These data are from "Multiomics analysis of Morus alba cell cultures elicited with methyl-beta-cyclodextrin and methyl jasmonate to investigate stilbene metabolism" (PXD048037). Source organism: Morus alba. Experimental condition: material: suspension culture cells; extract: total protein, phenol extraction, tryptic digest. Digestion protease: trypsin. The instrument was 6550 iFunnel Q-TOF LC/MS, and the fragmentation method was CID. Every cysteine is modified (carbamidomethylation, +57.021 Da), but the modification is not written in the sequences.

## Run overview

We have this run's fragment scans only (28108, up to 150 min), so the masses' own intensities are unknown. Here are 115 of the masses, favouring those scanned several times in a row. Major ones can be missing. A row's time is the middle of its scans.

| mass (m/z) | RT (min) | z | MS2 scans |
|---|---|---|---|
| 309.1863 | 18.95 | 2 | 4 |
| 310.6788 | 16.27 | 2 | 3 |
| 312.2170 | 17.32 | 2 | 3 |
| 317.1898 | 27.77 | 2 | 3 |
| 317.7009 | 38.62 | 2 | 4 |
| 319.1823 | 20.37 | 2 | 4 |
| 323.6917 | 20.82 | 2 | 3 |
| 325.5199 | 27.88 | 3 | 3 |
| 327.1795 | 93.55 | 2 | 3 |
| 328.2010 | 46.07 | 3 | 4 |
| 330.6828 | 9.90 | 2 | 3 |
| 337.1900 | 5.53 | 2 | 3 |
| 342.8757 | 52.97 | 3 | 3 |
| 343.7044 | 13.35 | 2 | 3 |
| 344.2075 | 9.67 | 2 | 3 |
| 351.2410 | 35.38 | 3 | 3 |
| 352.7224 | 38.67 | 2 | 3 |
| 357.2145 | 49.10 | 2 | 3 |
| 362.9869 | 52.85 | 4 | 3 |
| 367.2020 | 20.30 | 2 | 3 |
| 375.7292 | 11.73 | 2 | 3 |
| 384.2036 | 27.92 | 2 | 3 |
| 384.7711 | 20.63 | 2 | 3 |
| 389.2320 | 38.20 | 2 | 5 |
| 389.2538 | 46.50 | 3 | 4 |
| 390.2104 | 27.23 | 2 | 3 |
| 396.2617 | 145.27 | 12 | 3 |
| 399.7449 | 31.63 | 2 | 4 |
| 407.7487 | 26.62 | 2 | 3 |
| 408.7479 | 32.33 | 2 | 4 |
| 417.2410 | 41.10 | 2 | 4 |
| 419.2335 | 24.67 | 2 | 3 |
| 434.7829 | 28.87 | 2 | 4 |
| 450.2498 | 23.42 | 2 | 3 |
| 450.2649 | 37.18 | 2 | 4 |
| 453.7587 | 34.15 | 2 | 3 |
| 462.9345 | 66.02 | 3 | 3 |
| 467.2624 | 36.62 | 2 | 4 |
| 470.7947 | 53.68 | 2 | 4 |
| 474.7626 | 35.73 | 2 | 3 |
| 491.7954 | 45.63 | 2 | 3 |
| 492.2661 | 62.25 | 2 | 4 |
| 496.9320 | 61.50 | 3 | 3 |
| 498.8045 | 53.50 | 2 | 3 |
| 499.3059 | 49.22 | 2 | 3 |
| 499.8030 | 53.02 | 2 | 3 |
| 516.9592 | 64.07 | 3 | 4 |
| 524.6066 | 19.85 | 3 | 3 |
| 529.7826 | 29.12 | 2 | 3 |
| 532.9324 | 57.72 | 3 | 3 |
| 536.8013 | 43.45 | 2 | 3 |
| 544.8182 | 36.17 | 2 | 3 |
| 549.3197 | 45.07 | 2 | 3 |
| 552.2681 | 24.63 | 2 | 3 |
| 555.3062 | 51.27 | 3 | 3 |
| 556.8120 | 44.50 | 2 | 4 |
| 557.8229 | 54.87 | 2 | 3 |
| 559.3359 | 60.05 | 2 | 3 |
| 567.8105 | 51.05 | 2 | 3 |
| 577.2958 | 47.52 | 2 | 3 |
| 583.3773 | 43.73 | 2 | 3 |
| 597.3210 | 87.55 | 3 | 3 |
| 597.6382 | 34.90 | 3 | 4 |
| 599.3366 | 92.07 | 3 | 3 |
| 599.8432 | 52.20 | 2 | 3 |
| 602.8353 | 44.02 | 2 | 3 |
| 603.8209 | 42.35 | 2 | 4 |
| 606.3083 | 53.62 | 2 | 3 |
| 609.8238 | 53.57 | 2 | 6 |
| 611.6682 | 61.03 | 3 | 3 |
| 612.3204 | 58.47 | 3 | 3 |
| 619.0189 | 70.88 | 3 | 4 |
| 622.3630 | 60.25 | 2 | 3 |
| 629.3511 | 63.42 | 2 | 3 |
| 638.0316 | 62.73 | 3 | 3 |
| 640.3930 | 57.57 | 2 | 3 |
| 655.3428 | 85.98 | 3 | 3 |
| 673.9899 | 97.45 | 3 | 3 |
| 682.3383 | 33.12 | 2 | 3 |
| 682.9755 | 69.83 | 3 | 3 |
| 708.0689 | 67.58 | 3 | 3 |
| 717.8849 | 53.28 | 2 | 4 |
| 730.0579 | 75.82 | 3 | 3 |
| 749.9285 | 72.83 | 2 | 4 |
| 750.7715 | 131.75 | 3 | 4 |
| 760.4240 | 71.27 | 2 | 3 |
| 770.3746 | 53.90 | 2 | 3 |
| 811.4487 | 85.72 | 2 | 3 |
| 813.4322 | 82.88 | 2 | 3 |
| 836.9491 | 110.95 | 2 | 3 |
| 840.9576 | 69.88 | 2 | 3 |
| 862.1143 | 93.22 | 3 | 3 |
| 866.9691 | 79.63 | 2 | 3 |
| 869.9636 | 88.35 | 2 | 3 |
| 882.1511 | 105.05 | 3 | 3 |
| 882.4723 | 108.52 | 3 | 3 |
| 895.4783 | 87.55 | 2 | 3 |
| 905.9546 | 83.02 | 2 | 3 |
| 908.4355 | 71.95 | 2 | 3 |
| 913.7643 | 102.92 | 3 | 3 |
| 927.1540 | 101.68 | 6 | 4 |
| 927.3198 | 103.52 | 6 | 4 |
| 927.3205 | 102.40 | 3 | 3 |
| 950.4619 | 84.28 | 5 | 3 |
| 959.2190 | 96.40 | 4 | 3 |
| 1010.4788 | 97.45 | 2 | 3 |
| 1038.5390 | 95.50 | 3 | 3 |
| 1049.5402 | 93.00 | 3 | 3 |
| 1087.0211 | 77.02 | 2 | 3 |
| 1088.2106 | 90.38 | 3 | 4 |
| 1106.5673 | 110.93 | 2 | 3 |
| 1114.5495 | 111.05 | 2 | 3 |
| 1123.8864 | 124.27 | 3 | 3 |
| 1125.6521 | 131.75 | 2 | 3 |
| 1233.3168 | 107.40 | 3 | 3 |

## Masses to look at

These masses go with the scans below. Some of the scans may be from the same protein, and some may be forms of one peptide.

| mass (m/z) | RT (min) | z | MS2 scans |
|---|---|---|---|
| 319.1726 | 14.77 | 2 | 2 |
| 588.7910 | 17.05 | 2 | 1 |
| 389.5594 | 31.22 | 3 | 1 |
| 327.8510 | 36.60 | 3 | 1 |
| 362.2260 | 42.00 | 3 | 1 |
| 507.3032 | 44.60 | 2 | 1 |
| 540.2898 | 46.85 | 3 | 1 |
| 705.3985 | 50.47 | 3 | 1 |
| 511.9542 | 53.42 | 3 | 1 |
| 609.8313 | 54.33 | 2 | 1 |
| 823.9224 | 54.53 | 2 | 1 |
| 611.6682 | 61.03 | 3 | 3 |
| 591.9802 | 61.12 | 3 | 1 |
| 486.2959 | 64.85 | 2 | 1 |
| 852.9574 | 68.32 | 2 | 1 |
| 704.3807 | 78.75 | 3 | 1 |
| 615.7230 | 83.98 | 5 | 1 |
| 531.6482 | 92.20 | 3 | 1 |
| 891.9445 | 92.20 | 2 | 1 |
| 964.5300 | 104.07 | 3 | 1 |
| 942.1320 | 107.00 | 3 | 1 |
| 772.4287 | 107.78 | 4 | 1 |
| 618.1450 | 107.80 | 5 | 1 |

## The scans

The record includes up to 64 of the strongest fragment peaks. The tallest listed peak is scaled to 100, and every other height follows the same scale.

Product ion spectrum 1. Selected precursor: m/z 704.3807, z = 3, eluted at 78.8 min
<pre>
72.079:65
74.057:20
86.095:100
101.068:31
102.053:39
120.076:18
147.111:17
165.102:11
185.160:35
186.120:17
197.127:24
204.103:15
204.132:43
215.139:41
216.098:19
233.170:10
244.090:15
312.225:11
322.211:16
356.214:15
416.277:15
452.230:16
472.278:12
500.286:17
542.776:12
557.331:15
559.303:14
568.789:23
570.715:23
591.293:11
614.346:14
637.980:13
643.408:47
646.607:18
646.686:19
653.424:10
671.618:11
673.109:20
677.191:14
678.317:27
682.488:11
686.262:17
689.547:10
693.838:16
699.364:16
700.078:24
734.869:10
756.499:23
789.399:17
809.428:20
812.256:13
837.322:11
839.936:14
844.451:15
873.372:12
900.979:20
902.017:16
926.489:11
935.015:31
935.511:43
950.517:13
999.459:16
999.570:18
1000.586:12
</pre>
Peak annotations:
  72.079 immonium V
  86.095 immonium L/I
  102.053 a1
  147.111 y1
  204.132 y2
  215.139 a2
  216.098 internal NE-28
  244.090 internal NE
  322.211 y6^2
  356.214 b3
  416.277 y4
  500.286 y9^2
  614.346 y11^2
  643.408 y6
  678.317 b11^2
  734.869 b12^2
  756.499 y7
  926.489 y16-17^2
  935.015 y16^2
  935.511 y16^2 M+1
  999.459 b8
  999.570 y9
Top candidate: EILQREDDLNEIVQLVGK - 99%
Protein: V-type proton ATPase catalytic subunit A (L484_003800, W9S238, Morus notabilis)

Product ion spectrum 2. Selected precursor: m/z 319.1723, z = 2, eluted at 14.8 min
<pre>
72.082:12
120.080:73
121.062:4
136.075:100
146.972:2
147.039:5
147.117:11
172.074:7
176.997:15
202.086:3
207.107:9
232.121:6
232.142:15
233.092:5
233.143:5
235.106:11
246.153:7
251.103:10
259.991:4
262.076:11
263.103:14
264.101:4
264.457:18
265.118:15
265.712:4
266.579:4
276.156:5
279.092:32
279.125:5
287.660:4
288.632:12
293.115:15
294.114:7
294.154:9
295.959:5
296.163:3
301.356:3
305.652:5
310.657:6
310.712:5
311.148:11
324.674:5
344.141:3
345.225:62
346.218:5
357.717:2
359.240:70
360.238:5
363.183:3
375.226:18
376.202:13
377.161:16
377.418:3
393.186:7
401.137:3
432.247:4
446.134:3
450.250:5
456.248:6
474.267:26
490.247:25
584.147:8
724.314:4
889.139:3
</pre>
Peak annotations: nothing assigned
Top candidate: unknown

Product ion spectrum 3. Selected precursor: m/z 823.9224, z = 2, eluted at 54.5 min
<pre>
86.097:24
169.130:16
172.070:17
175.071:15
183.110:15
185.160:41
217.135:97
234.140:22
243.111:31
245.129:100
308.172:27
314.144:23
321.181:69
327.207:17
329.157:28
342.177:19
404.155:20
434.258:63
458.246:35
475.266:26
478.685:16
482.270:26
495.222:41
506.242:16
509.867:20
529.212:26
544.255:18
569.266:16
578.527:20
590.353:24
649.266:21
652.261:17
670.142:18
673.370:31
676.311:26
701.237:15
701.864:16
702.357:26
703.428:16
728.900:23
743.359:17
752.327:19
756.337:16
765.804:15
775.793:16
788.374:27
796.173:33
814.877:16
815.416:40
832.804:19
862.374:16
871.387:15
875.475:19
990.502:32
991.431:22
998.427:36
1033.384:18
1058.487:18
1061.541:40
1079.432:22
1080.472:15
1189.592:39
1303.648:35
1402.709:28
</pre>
Peak annotations:
  86.097 immonium L/I
  175.071 internal SS
  217.135 a2
  234.140 y2
  245.129 b2
  314.144 internal NQA
  321.181 y3
  342.177 internal VNQ
  434.258 y4
  458.246 b4
  569.266 b5-17
  590.353 y6
  701.864 y14^2
  815.416 p-17^2
  875.475 y9
  990.502 y10
  1061.541 y11
  1189.592 y12
  1303.648 y13
  1402.709 y14
Top candidate: IMVNQADDVAGVISSK - 99%
Protein: 26S proteasome non-ATPase regulatory subunit 11 (L484_020511, W9SB87, Morus notabilis)

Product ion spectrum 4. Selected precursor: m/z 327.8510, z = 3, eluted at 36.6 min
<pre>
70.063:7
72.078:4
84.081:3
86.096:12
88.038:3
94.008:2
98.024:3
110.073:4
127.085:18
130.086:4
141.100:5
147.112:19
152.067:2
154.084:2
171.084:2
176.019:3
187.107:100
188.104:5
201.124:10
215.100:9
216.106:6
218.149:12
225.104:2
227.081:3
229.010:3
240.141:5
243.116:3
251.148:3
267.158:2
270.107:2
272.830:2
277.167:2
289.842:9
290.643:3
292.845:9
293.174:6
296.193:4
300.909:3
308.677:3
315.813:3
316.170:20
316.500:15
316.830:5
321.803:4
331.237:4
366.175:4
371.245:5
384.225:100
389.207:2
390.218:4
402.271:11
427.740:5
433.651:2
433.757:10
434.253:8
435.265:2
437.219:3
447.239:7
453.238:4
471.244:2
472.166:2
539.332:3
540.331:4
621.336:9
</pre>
Peak annotations:
  72.078 immonium V
  84.081 immonium K-17
  86.096 immonium L/I
  88.038 a1
  110.073 immonium H
  130.086 y1-17
  147.112 y1
  187.107 a2
  201.124 y2-17
  215.100 b2
  218.149 y2
  251.148 internal LH
  290.643 b5^2
  331.237 y3
  366.175 internal DLH
  384.225 y7^2
  402.271 y4
  433.757 y8^2
  539.332 y5
Top candidate: DVDLHALAK - 99%
Protein: Cell division cycle protein 48-like protein (L484_024355, W9RWY6, Morus notabilis)

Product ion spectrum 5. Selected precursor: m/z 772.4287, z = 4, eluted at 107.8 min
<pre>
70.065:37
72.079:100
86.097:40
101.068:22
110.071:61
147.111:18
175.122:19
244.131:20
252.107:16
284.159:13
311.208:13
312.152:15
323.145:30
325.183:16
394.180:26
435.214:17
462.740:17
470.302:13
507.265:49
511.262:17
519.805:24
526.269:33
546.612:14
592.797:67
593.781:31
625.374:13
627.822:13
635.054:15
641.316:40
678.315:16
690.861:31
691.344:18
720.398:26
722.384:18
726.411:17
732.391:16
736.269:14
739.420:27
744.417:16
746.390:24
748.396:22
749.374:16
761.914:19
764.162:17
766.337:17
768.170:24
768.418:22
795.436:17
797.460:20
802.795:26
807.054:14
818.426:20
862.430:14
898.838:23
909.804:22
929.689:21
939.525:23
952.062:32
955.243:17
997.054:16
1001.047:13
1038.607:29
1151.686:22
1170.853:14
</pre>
Peak annotations:
  70.065 immonium P
  72.079 immonium V
  86.097 immonium L/I
  110.071 immonium H
  175.122 y1
  252.107 b3
  312.152 internal DPV
  323.145 b4
  394.180 b5
  435.214 b9^2
  507.265 b6
  519.805 y9^2
  526.269 b11-18^2
  592.797 b12^2
  635.054 y18^3
  641.316 b13^2
  678.315 internal PQHSID
  690.861 b14^2
  722.384 y6-17
  726.411 y13^2
  732.391 b8
  739.420 y6
  768.170 p-17^4
  768.418 p-17^4 M+1
  797.460 y15^2
  818.426 b17^2
  939.525 y8
  952.062 y18^2
  1001.047 y19-17^2
  1038.607 y9
  1151.686 y10
Top candidate: GGHAALPQHSIDPVLAASNVIVSLQHLVSR - 99%
Protein: IAA-amino acid hydrolase ILR1-like 4 (L484_008120, W9QMT6, Morus notabilis)

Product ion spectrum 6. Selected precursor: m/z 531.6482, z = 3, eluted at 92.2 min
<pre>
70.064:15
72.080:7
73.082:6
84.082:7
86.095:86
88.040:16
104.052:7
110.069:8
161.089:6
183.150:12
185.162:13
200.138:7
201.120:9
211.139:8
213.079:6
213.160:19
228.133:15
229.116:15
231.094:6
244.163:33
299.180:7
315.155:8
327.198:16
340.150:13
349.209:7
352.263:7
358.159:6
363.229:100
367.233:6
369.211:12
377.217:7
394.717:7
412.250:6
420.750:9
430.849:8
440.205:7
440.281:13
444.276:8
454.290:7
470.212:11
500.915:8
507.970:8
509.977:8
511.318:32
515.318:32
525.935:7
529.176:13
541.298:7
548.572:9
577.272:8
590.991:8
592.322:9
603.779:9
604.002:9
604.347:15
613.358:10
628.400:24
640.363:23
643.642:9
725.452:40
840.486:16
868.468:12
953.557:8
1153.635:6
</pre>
Peak annotations:
  70.064 immonium P
  72.080 immonium V
  86.095 immonium L/I
  88.040 immonium D
  185.162 a2
  200.138 internal NL-28
  201.120 internal SL
  213.160 b2
  228.133 internal NL
  229.116 internal ID
  244.163 y2
  327.198 b3
  340.150 internal EID-18
  358.159 internal EID
  363.229 y7^2
  369.211 internal PLAS
  420.750 y8^2
  440.281 b4
  444.276 y4
  511.318 b5
  515.318 y5
  628.400 y6
  640.363 b6
  725.452 y7
  840.486 y8
  868.468 b8
  953.557 y9
  1153.635 y11
Top candidate: LVNLAEIDPLASLPK - 99%
Protein: U2 small nuclear ribonucleoprotein A (L484_004697, W9S9M5, Morus notabilis)

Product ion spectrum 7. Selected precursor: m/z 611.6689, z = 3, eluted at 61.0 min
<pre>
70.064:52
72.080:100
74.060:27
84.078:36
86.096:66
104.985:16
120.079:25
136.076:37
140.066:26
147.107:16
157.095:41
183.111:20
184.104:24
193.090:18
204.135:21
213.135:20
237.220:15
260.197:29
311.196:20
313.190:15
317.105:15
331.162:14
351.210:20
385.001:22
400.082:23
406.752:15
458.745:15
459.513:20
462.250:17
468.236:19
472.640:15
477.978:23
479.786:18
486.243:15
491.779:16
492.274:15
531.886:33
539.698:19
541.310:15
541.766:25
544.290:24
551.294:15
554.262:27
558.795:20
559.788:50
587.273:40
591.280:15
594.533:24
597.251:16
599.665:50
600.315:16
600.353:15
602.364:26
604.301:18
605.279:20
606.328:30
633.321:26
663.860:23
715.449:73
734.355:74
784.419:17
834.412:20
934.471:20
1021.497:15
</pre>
Peak annotations:
  70.064 immonium P
  72.080 immonium V
  74.060 y1^2
  86.096 immonium L/I
  120.079 immonium F
  260.197 y2
  406.752 b8^2
  492.274 b10-17^2
  559.788 y10^2
  602.364 b6
  715.449 b7
  734.355 y6
  934.471 y8
  1021.497 y9
Top candidate: KIFVGGIPSTVTEDELK - 99%
Protein: Heterogeneous nuclear ribonucleoprotein 27C (L484_014869, W9S209, Morus notabilis)

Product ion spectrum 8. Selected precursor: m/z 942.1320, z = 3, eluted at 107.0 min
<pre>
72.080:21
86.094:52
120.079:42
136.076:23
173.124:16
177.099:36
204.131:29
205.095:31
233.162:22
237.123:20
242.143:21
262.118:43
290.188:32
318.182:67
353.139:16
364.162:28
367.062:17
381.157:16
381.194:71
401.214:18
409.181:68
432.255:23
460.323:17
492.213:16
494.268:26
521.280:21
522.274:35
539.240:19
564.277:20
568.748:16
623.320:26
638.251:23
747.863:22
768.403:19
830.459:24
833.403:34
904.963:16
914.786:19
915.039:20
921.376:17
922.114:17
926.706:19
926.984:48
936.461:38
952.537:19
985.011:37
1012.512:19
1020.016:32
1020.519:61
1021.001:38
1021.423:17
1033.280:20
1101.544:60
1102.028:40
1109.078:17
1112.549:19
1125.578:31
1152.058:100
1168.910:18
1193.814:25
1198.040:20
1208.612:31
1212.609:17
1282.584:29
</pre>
Peak annotations:
  72.080 immonium V
  86.094 immonium L/I
  120.079 immonium F
  136.076 immonium Y
  177.099 a2
  204.131 y2
  205.095 b2
  262.118 b3
  318.182 y3
  381.194 a4
  409.181 b4
  522.274 b5
  623.320 b6
  926.984 y17^2
  936.461 p-17^3
  1012.512 y9
  1020.016 y19^2
  1020.519 y19^2 M+1
  1101.544 y20^2
  1125.578 y10
  1152.058 y21^2
  1208.612 y22^2
Top candidate: GFGFITYADPSVVDMVIEDTHVINGK - 90%
Protein: Heterogeneous nuclear ribonucleoprotein 27C (L484_014869, W9S209, Morus notabilis)

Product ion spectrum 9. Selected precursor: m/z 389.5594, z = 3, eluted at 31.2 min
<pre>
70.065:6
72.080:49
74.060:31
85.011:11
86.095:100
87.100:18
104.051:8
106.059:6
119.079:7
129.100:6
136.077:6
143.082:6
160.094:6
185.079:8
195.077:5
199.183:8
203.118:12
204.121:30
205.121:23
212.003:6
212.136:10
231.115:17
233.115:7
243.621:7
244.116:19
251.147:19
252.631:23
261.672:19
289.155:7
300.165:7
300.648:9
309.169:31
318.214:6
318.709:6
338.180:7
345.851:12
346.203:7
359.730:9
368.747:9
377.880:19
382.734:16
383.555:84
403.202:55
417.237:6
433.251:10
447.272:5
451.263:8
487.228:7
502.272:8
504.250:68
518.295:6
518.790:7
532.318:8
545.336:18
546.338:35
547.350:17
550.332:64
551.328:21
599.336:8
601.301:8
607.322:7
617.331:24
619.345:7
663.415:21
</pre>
Peak annotations:
  72.080 immonium V
  74.060 immonium T
  86.095 immonium L/I
  87.100 immonium L/I M+1
  243.621 y4-18^2
  244.116 y4-17^2
  251.147 b2
  252.631 y4^2
  300.165 y5-18^2
  309.169 y5^2
  338.180 b3
  382.734 b7^2
  383.555 p-18^3
  403.202 y3
  433.251 b4-18
  451.263 b4
  487.228 y4-17
  504.250 y4
  532.318 b5-18
  550.332 b5
  617.331 y5
  663.415 b6
Top candidate: LHSLVLTNNR - 99%
Protein: U2 small nuclear ribonucleoprotein A (L484_004697, W9S9M5, Morus notabilis)

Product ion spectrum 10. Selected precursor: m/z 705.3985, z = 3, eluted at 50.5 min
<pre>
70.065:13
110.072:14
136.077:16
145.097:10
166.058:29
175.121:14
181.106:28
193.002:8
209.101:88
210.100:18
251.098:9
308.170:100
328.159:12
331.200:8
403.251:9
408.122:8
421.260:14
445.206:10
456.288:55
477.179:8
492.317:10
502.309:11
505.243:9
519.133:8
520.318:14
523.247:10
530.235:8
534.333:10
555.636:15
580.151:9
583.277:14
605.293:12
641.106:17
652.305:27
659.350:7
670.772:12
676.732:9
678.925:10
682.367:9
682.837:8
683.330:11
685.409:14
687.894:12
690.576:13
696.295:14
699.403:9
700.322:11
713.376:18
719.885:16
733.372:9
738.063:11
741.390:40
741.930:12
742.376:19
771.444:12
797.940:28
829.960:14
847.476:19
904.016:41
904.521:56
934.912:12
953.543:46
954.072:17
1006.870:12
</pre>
Peak annotations:
  70.065 immonium P
  110.072 immonium H
  175.121 y1
  181.106 a2
  209.101 b2
  308.170 b3
  403.251 b4-18
  421.260 b4
  456.288 y4
  502.309 b5-18
  520.318 b5
  699.403 p-18^3
  741.390 y14^2
  771.444 y7
  797.940 y15^2
  829.960 b16^2
  847.476 y16^2
  904.016 y17^2
  904.521 y17^2 M+1
  953.543 y18^2
Top candidate: AHVIVIGATNRPNSIDPALR - 90%
Protein: Cell division cycle protein 48-like protein (L484_024355, W9RWY6, Morus notabilis)

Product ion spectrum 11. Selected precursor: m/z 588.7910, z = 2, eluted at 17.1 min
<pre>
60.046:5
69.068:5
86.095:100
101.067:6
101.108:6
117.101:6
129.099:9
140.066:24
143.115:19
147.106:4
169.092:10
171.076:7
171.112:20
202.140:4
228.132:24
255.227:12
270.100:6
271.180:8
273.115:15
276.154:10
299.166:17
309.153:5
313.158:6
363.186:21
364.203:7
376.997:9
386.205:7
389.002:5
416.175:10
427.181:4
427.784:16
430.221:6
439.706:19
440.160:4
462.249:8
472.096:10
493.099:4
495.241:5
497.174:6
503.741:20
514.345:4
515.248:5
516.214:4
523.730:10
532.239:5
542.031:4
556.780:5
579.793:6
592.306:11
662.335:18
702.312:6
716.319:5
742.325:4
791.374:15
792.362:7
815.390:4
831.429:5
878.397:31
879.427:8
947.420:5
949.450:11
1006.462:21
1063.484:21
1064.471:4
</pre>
Peak annotations:
  86.095 immonium L/I
  101.108 immonium K
  171.112 b2
  228.132 b3
  276.154 y2
  299.166 b4
  363.186 y3
  386.205 b5
  439.706 y8^2
  462.249 y4
  503.741 y10^2
  515.248 b6
  523.730 y11-17^2
  532.239 y11^2
  579.793 p-18^2
  662.335 y6
  791.374 y7
  878.397 y8
  949.450 y9
  1006.462 y10
  1063.484 y11
Top candidate: IGGASEAEVSEK - 75%

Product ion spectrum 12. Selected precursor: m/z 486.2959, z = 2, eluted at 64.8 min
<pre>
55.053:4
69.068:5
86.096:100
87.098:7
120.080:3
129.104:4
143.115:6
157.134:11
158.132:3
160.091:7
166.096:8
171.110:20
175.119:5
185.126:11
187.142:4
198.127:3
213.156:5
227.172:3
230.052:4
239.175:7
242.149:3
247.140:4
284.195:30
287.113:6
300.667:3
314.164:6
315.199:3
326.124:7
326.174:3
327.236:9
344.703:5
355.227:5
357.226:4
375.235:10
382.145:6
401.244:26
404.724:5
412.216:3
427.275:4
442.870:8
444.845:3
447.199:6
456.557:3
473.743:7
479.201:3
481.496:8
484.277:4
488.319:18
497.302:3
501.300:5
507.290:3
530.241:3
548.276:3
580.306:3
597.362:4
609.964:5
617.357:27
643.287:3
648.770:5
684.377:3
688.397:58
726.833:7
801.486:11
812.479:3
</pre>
Peak annotations:
  86.096 immonium L/I
  87.098 immonium L/I M+1
  171.110 b2
  175.119 y1
  284.195 b3
  300.667 y5-17^2
  327.236 a4
  344.703 y6^2
  355.227 b4
  357.226 y3-18
  375.235 y3
  401.244 y7^2
  484.277 b5
  488.319 y4
  597.362 b6
  617.357 y5
  688.397 y6
  801.486 y7
Top candidate: GLIAEIISR - 99%
Protein: Nucleoside diphosphate kinase (L484_001379, W9R1I8, Morus notabilis)

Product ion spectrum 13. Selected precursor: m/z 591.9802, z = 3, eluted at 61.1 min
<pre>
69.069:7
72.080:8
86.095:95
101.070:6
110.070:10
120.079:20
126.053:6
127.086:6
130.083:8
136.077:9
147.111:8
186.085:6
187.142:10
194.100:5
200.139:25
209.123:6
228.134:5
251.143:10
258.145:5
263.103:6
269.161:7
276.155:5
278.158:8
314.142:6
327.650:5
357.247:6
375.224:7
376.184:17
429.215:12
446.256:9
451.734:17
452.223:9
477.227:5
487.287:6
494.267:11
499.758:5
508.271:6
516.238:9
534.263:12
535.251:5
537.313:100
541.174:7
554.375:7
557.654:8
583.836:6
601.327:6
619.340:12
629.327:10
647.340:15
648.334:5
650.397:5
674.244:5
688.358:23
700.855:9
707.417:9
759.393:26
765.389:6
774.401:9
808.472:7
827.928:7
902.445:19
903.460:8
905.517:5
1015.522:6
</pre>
Peak annotations:
  72.080 immonium V
  86.095 immonium L/I
  101.070 immonium Q
  110.070 immonium H
  120.079 immonium F
  136.077 immonium Y
  147.111 y1
  186.085 internal AN
  200.139 a2
  228.134 b2
  258.145 y2-18
  276.155 y2
  314.142 internal ANQ
  375.224 y3
  446.256 y4
  451.734 b7^2
  499.758 b8-17^2
  508.271 b8^2
  688.358 y6
  759.393 y7
  765.389 y13-17^2
  902.445 b7
  1015.522 b8
Top candidate: NIIHFYNLANQAVEK - 99%
Protein: V-type proton ATPase catalytic subunit A (L484_003800, W9S238, Morus notabilis)

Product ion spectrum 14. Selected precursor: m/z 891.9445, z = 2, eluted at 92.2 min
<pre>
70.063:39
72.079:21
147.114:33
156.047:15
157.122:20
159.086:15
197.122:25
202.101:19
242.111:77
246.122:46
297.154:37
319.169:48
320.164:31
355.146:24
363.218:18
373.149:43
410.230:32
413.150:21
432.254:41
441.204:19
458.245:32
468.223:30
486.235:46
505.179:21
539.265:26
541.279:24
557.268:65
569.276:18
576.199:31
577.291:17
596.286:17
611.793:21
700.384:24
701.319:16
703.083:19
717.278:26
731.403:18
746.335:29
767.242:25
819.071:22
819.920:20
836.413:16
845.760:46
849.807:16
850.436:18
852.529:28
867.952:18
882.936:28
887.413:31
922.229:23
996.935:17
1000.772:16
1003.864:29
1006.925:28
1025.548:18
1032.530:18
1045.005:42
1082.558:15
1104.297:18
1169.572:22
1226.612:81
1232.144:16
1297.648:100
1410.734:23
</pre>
Peak annotations:
  70.063 immonium P
  72.079 immonium V
  242.111 b3
  319.169 y3
  355.146 b4-18
  373.149 b4
  432.254 y4
  458.245 a5
  468.223 b5-18
  486.235 b5
  539.265 b6-18
  557.268 b6
  596.286 b7-18
  701.319 b8
  731.403 y7
  819.920 y16^2
  882.936 p-18^2
  887.413 b10-18
  1025.548 y9
  1082.558 y10
  1226.612 y12
  1297.648 y13
  1410.734 y14
Top candidate: SGPMLAGSGFFEAVISGR - 99%
Protein: IAA-amino acid hydrolase ILR1-like 4 (L484_008120, W9QMT6, Morus notabilis)

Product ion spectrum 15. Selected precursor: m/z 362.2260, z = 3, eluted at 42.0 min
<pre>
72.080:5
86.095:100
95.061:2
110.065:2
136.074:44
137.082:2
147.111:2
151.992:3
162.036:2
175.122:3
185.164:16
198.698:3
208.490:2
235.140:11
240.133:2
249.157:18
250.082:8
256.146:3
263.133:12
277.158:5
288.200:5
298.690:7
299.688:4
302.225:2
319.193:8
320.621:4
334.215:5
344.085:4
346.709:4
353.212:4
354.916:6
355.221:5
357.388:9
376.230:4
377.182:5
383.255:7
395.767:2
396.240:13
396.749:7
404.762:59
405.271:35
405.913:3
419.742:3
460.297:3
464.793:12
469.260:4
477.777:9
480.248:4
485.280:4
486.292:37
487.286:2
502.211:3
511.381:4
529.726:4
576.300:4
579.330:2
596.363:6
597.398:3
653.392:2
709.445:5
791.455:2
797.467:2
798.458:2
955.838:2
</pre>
Peak annotations:
  72.080 immonium V
  86.095 immonium L/I
  136.074 immonium Y
  175.122 y1
  249.157 a2
  277.158 b2
  288.200 y2
  298.690 y4^2
  346.709 y5-17^2
  355.221 y5^2
  376.230 b3
  404.762 y6^2
  477.777 y7-17^2
  486.292 y7^2
  579.330 y4-17
  596.363 y4
  709.445 y5
  797.467 b6
Top candidate: LYVIHK[Carbamyl]LR - 85%
Protein: U2 small nuclear ribonucleoprotein A (L484_004697, W9S9M5, Morus notabilis)

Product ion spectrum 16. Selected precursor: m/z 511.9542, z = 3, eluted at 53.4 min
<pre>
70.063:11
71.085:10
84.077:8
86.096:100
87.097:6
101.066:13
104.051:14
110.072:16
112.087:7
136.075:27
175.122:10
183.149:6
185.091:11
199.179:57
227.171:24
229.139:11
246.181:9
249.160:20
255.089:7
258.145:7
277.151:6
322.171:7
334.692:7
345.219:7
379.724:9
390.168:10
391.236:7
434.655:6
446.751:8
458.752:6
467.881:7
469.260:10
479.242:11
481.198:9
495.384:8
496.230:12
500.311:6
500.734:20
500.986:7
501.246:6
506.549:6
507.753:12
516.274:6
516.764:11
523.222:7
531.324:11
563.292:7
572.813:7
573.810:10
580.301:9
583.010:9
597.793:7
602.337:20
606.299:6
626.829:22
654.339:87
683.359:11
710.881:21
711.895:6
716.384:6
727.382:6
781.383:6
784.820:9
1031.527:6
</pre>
Peak annotations:
  86.096 immonium L/I
  110.072 immonium H
  112.087 immonium R-17
  136.075 immonium Y
  175.122 y1
  199.179 a2
  334.692 y5^2
  458.752 y7^2
  507.753 y8-17^2
  516.274 y8^2
  531.324 y4
  572.813 y9^2
  654.339 y10^2
  710.881 y11^2
  1031.527 y8
Top candidate: LLYLDTFHEVKR - 99%
Protein: GBF-interacting protein 1 N-terminal domain-containing protein (L484_014864, W9S203, Morus notabilis)

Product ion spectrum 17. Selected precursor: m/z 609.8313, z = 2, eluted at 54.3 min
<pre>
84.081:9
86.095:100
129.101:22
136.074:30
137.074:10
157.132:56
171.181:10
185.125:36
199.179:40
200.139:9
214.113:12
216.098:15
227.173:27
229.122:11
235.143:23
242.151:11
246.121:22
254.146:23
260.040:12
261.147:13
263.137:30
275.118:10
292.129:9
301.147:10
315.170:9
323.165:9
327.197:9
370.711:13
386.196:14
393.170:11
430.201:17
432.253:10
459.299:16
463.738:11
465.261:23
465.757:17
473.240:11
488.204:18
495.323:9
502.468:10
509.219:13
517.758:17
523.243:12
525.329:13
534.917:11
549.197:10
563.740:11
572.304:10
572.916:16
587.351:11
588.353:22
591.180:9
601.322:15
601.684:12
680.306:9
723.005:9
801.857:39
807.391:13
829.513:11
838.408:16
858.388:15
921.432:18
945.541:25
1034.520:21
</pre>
Peak annotations:
  84.081 immonium K-17
  86.095 immonium L/I
  129.101 y1-18
  200.139 y2-18
  459.299 y4
  829.513 y8
Top candidate: CLDVVATLQAK picked at isotope +1 - 35%
Protein: Prefoldin subunit 3 (L484_002785, W9RUV8, Morus notabilis), if the peptide is right

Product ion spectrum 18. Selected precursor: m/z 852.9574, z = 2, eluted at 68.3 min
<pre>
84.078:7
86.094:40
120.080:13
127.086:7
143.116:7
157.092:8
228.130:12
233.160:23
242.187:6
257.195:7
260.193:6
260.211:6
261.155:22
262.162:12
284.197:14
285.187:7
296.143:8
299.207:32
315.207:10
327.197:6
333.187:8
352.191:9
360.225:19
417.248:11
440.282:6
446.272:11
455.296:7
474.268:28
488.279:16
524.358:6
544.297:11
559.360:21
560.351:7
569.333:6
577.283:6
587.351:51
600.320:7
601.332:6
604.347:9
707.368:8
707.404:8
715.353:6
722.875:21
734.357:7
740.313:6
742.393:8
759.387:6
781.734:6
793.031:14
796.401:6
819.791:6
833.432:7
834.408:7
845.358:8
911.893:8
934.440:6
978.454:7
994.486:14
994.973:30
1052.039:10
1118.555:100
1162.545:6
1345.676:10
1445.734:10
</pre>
Against scan 7, this peptide measures about 128.08 Da lighter. The peaks in common include scan 7's y2 and y6. Shifted by that mass: scan 7's b6 to 474.268 (b5 here), b7 to 587.351 (b6 here).
Peak annotations:
  86.094 immonium L/I
  120.080 immonium F
  233.160 a2
  242.187 y2-18
  260.193 y2
  261.155 b2
  360.225 b3
  417.248 b4
  446.272 a5
  474.268 b5
  559.360 a6
  569.333 b6-18
  587.351 b6
  722.875 y14^2
  734.357 y6
  796.401 y15^2
  833.432 y7
  1118.555 y10
  1345.676 y13
  1445.734 b14
Top candidate: IFVGGIPSTVTEDELK - 99%
Protein: Heterogeneous nuclear ribonucleoprotein 27C (L484_014869, W9S209, Morus notabilis)

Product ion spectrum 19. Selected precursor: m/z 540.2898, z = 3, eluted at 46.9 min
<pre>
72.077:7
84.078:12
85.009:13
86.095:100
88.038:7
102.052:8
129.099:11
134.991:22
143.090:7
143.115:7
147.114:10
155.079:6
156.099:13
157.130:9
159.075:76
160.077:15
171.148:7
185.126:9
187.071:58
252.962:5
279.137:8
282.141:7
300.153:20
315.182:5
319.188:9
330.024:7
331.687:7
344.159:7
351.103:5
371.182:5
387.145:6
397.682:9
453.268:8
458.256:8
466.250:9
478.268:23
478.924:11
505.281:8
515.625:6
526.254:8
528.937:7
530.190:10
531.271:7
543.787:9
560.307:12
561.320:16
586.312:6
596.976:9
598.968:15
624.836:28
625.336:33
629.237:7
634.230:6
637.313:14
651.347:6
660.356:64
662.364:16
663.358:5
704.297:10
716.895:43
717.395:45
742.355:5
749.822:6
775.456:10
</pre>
Peak annotations:
  86.095 immonium L/I
  88.038 a1
  147.114 y1
  159.075 a2
  160.077 a2 M+1
  185.126 internal AL
  187.071 b2
  282.141 b3-18
  300.153 b3
  331.687 y6^2
  458.256 internal TDKI
  478.268 y13^3
  560.307 y10^2
  561.320 y5
  586.312 b11^2
  624.836 y11^2
  625.336 y11^2 M+1
  651.347 y12-18^2
  660.356 y12^2
  662.364 y6
  716.895 y13^2
  717.395 y13^2 M+1
  775.456 y7
Top candidate: DALAETDKITLETAK - 99%
Protein: V-type proton ATPase catalytic subunit A (L484_003800, W9S238, Morus notabilis)

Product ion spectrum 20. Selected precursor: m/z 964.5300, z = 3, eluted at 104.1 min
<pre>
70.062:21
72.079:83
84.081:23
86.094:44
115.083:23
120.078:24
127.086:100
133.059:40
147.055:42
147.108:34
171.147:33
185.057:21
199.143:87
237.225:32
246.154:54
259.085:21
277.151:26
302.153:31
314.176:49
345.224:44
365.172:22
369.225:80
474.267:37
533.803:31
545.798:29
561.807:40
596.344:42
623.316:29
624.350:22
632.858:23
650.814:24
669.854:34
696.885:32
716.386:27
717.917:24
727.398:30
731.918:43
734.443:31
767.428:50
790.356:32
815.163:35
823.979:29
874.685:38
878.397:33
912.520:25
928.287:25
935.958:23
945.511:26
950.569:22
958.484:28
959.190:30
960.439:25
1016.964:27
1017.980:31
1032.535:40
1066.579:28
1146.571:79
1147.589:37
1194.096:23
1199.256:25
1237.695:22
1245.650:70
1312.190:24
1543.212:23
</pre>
Peak annotations: nothing assigned
Top candidate: unassigned

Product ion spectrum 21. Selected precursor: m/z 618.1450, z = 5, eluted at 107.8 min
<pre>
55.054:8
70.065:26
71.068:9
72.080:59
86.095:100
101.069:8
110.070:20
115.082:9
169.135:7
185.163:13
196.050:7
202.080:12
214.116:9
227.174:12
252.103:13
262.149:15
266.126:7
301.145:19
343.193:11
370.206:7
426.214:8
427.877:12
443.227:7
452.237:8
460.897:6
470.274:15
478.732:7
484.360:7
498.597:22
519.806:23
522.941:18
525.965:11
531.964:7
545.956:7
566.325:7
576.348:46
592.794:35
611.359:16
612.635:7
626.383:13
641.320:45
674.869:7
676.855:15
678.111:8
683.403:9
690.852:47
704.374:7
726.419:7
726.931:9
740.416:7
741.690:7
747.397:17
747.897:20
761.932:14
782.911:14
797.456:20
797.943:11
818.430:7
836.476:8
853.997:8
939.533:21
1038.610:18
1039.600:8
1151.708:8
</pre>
Same neutral mass as scan 5, in a different charge state and at about the same time. Shared peaks include that scan's b13^2, b14^2, b17^2, y8, y9, y9^2, y13^2 and y15^2.
Peak annotations:
  70.065 immonium P
  72.080 immonium V
  86.095 immonium L/I
  101.069 immonium Q
  110.070 immonium H
  202.080 internal SN
  214.116 internal NV
  262.149 y2
  266.126 internal QH
  426.214 b9-18^2
  427.877 b13^3
  460.897 b14^3
  470.274 y8^2
  478.732 b10^2
  498.597 b15^3
  519.806 y9^2
  531.964 y15^3
  545.956 b17^3
  576.348 y10^2
  592.794 b12^2
  611.359 y5
  641.320 b13^2
  690.852 b14^2
  726.419 y13^2
  747.397 b15^2
  747.897 b15^2 M+1
  761.932 y14^2
  782.911 b16^2
  797.456 y15^2
  818.430 b17^2
  853.997 y16^2
  939.533 y8
  1038.610 y9
Top candidate: GGHAALPQHSIDPVLAASNVIVSLQHLVSR - 90%
Protein: IAA-amino acid hydrolase ILR1-like 4 (L484_008120, W9QMT6, Morus notabilis)

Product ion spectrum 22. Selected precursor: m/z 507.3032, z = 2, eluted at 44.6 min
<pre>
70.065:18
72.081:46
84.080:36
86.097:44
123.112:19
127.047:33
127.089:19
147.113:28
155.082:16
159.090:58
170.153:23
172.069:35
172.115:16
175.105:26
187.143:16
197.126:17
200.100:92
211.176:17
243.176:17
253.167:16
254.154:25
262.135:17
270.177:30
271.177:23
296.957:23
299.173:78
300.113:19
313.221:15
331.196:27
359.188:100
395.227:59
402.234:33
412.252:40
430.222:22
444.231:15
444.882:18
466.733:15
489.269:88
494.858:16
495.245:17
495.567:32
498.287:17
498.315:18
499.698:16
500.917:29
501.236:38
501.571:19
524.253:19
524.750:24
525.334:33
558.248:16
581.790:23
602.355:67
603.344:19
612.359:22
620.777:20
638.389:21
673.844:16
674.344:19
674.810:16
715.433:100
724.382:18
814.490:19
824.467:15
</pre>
Peak annotations:
  72.081 immonium V
  84.080 immonium K-17
  86.097 immonium L/I
  147.113 y1
  200.100 b2
  271.177 a3
  299.173 b3
  412.252 b4
  602.355 y5
  715.433 y6
  814.490 y7
Top candidate: [Carbamyl]-GVVLDNLLK - 65% / AQVVNELLK - 20%
The fragments do not clearly separate these candidates.
Protein: Glutamate receptor (L484_008861, W9RG09, Morus notabilis), if the peptide is right

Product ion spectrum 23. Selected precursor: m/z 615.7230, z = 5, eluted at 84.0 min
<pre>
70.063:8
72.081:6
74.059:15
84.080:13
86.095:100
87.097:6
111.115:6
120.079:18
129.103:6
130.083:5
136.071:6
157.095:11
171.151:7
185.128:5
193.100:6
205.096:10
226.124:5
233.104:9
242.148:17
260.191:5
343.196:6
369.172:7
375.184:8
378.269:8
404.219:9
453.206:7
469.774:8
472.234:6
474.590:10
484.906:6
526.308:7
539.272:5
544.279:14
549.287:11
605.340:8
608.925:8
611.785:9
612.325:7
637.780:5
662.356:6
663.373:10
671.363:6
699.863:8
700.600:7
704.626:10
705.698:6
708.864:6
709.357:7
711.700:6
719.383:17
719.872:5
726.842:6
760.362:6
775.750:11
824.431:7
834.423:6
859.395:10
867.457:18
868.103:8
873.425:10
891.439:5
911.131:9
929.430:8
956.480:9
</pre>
Peak annotations:
  72.081 immonium V
  74.059 y1^2
  84.080 immonium K-17
  86.095 immonium L/I
  87.097 immonium L/I M+1
  130.083 y1-17
  242.148 b2
  260.191 y2
  343.196 b3
  539.272 b9-18^2
  662.356 y11^2
  705.698 y18^3
  719.383 y12^2
  859.395 b7
Top candidate: LQTMEQQVHLQDALNDALKEEIQHLK picked at isotope +2 - 65%
Protein: Putative transcription factor PosF21 (L484_016125, W9QIN9, Morus notabilis), if the peptide is right

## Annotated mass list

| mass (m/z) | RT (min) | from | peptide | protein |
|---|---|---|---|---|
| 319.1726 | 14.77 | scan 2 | not assigned | - |
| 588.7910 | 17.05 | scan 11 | IGGASEAEVSEK (uncertain) | - |
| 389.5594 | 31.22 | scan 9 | LHSLVLTNNR | U2 small nuclear ribonucleoprotein A (W9S9M5) |
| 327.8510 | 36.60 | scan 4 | DVDLHALAK | Cell division cycle protein 48-like protein (W9RWY6) |
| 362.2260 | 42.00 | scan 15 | LYVIHK[Carbamyl]LR | U2 small nuclear ribonucleoprotein A (W9S9M5) |
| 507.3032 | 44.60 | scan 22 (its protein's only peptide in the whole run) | [Carbamyl]-GVVLDNLLK (uncertain) | Glutamate receptor (W9RG09), if the peptide is right (rests on one peptide) |
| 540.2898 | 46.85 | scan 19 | DALAETDKITLETAK | V-type proton ATPase catalytic subunit A (W9S238) |
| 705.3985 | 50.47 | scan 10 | AHVIVIGATNRPNSIDPALR | Cell division cycle protein 48-like protein (W9RWY6) |
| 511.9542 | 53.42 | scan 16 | LLYLDTFHEVKR | GBF-interacting protein 1 N-terminal domain-containing protein (W9S203) |
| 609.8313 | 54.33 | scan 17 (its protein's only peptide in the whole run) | CLDVVATLQAK picked at isotope +1 (only a guess) | Prefoldin subunit 3 (W9RUV8), if the peptide is right (rests on one peptide) |
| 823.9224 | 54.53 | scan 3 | IMVNQADDVAGVISSK | 26S proteasome non-ATPase regulatory subunit 11 (W9SB87) |
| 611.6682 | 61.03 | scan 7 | KIFVGGIPSTVTEDELK | Heterogeneous nuclear ribonucleoprotein 27C (W9S209) |
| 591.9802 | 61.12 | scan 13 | NIIHFYNLANQAVEK | V-type proton ATPase catalytic subunit A (W9S238) |
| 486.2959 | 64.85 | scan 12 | GLIAEIISR | Nucleoside diphosphate kinase (W9R1I8) |
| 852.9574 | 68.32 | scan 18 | IFVGGIPSTVTEDELK | Heterogeneous nuclear ribonucleoprotein 27C (W9S209) |
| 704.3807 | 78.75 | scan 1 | EILQREDDLNEIVQLVGK | V-type proton ATPase catalytic subunit A (W9S238) |
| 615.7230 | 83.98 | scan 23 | LQTMEQQVHLQDALNDALKEEIQHLK picked at isotope +2 (uncertain) | Putative transcription factor PosF21 (W9QIN9), if the peptide is right |
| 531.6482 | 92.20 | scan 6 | LVNLAEIDPLASLPK | U2 small nuclear ribonucleoprotein A (W9S9M5) |
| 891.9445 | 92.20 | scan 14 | SGPMLAGSGFFEAVISGR | IAA-amino acid hydrolase ILR1-like 4 (W9QMT6) |
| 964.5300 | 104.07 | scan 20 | not assigned | - |
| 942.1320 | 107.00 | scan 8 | GFGFITYADPSVVDMVIEDTHVINGK | Heterogeneous nuclear ribonucleoprotein 27C (W9S209) |
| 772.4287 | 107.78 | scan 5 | GGHAALPQHSIDPVLAASNVIVSLQHLVSR | IAA-amino acid hydrolase ILR1-like 4 (W9QMT6) |
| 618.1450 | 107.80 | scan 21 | GGHAALPQHSIDPVLAASNVIVSLQHLVSR | IAA-amino acid hydrolase ILR1-like 4 (W9QMT6) |

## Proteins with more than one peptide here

- Scans 1, 13 and 19: 3 peptides of V-type proton ATPase catalytic subunit A (L484_003800, W9S238, Morus notabilis). These scans cover residues 484-516 and 546-560 of its 623 residues.
- Scans 4 and 10: 2 peptides of Cell division cycle protein 48-like protein (L484_024355, W9RWY6, Morus notabilis). These scans cover residues 343-362 and 659-667 of its 791 residues.
- Scans 5, 14 and 21: 2 peptides of IAA-amino acid hydrolase ILR1-like 4 (L484_008120, W9QMT6, Morus notabilis). These scans cover residues 212-259 of its 445 residues.
- Scans 6, 9 and 15: 3 peptides of U2 small nuclear ribonucleoprotein A (L484_004697, W9S9M5, Morus notabilis). These scans cover residues 90-114 and 133-140 of its 315 residues.
- Scans 7, 8 and 18: 3 peptides of Heterogeneous nuclear ribonucleoprotein 27C (L484_014869, W9S209, Morus notabilis). These scans cover residues 61-86 and 108-124 of its 352 residues.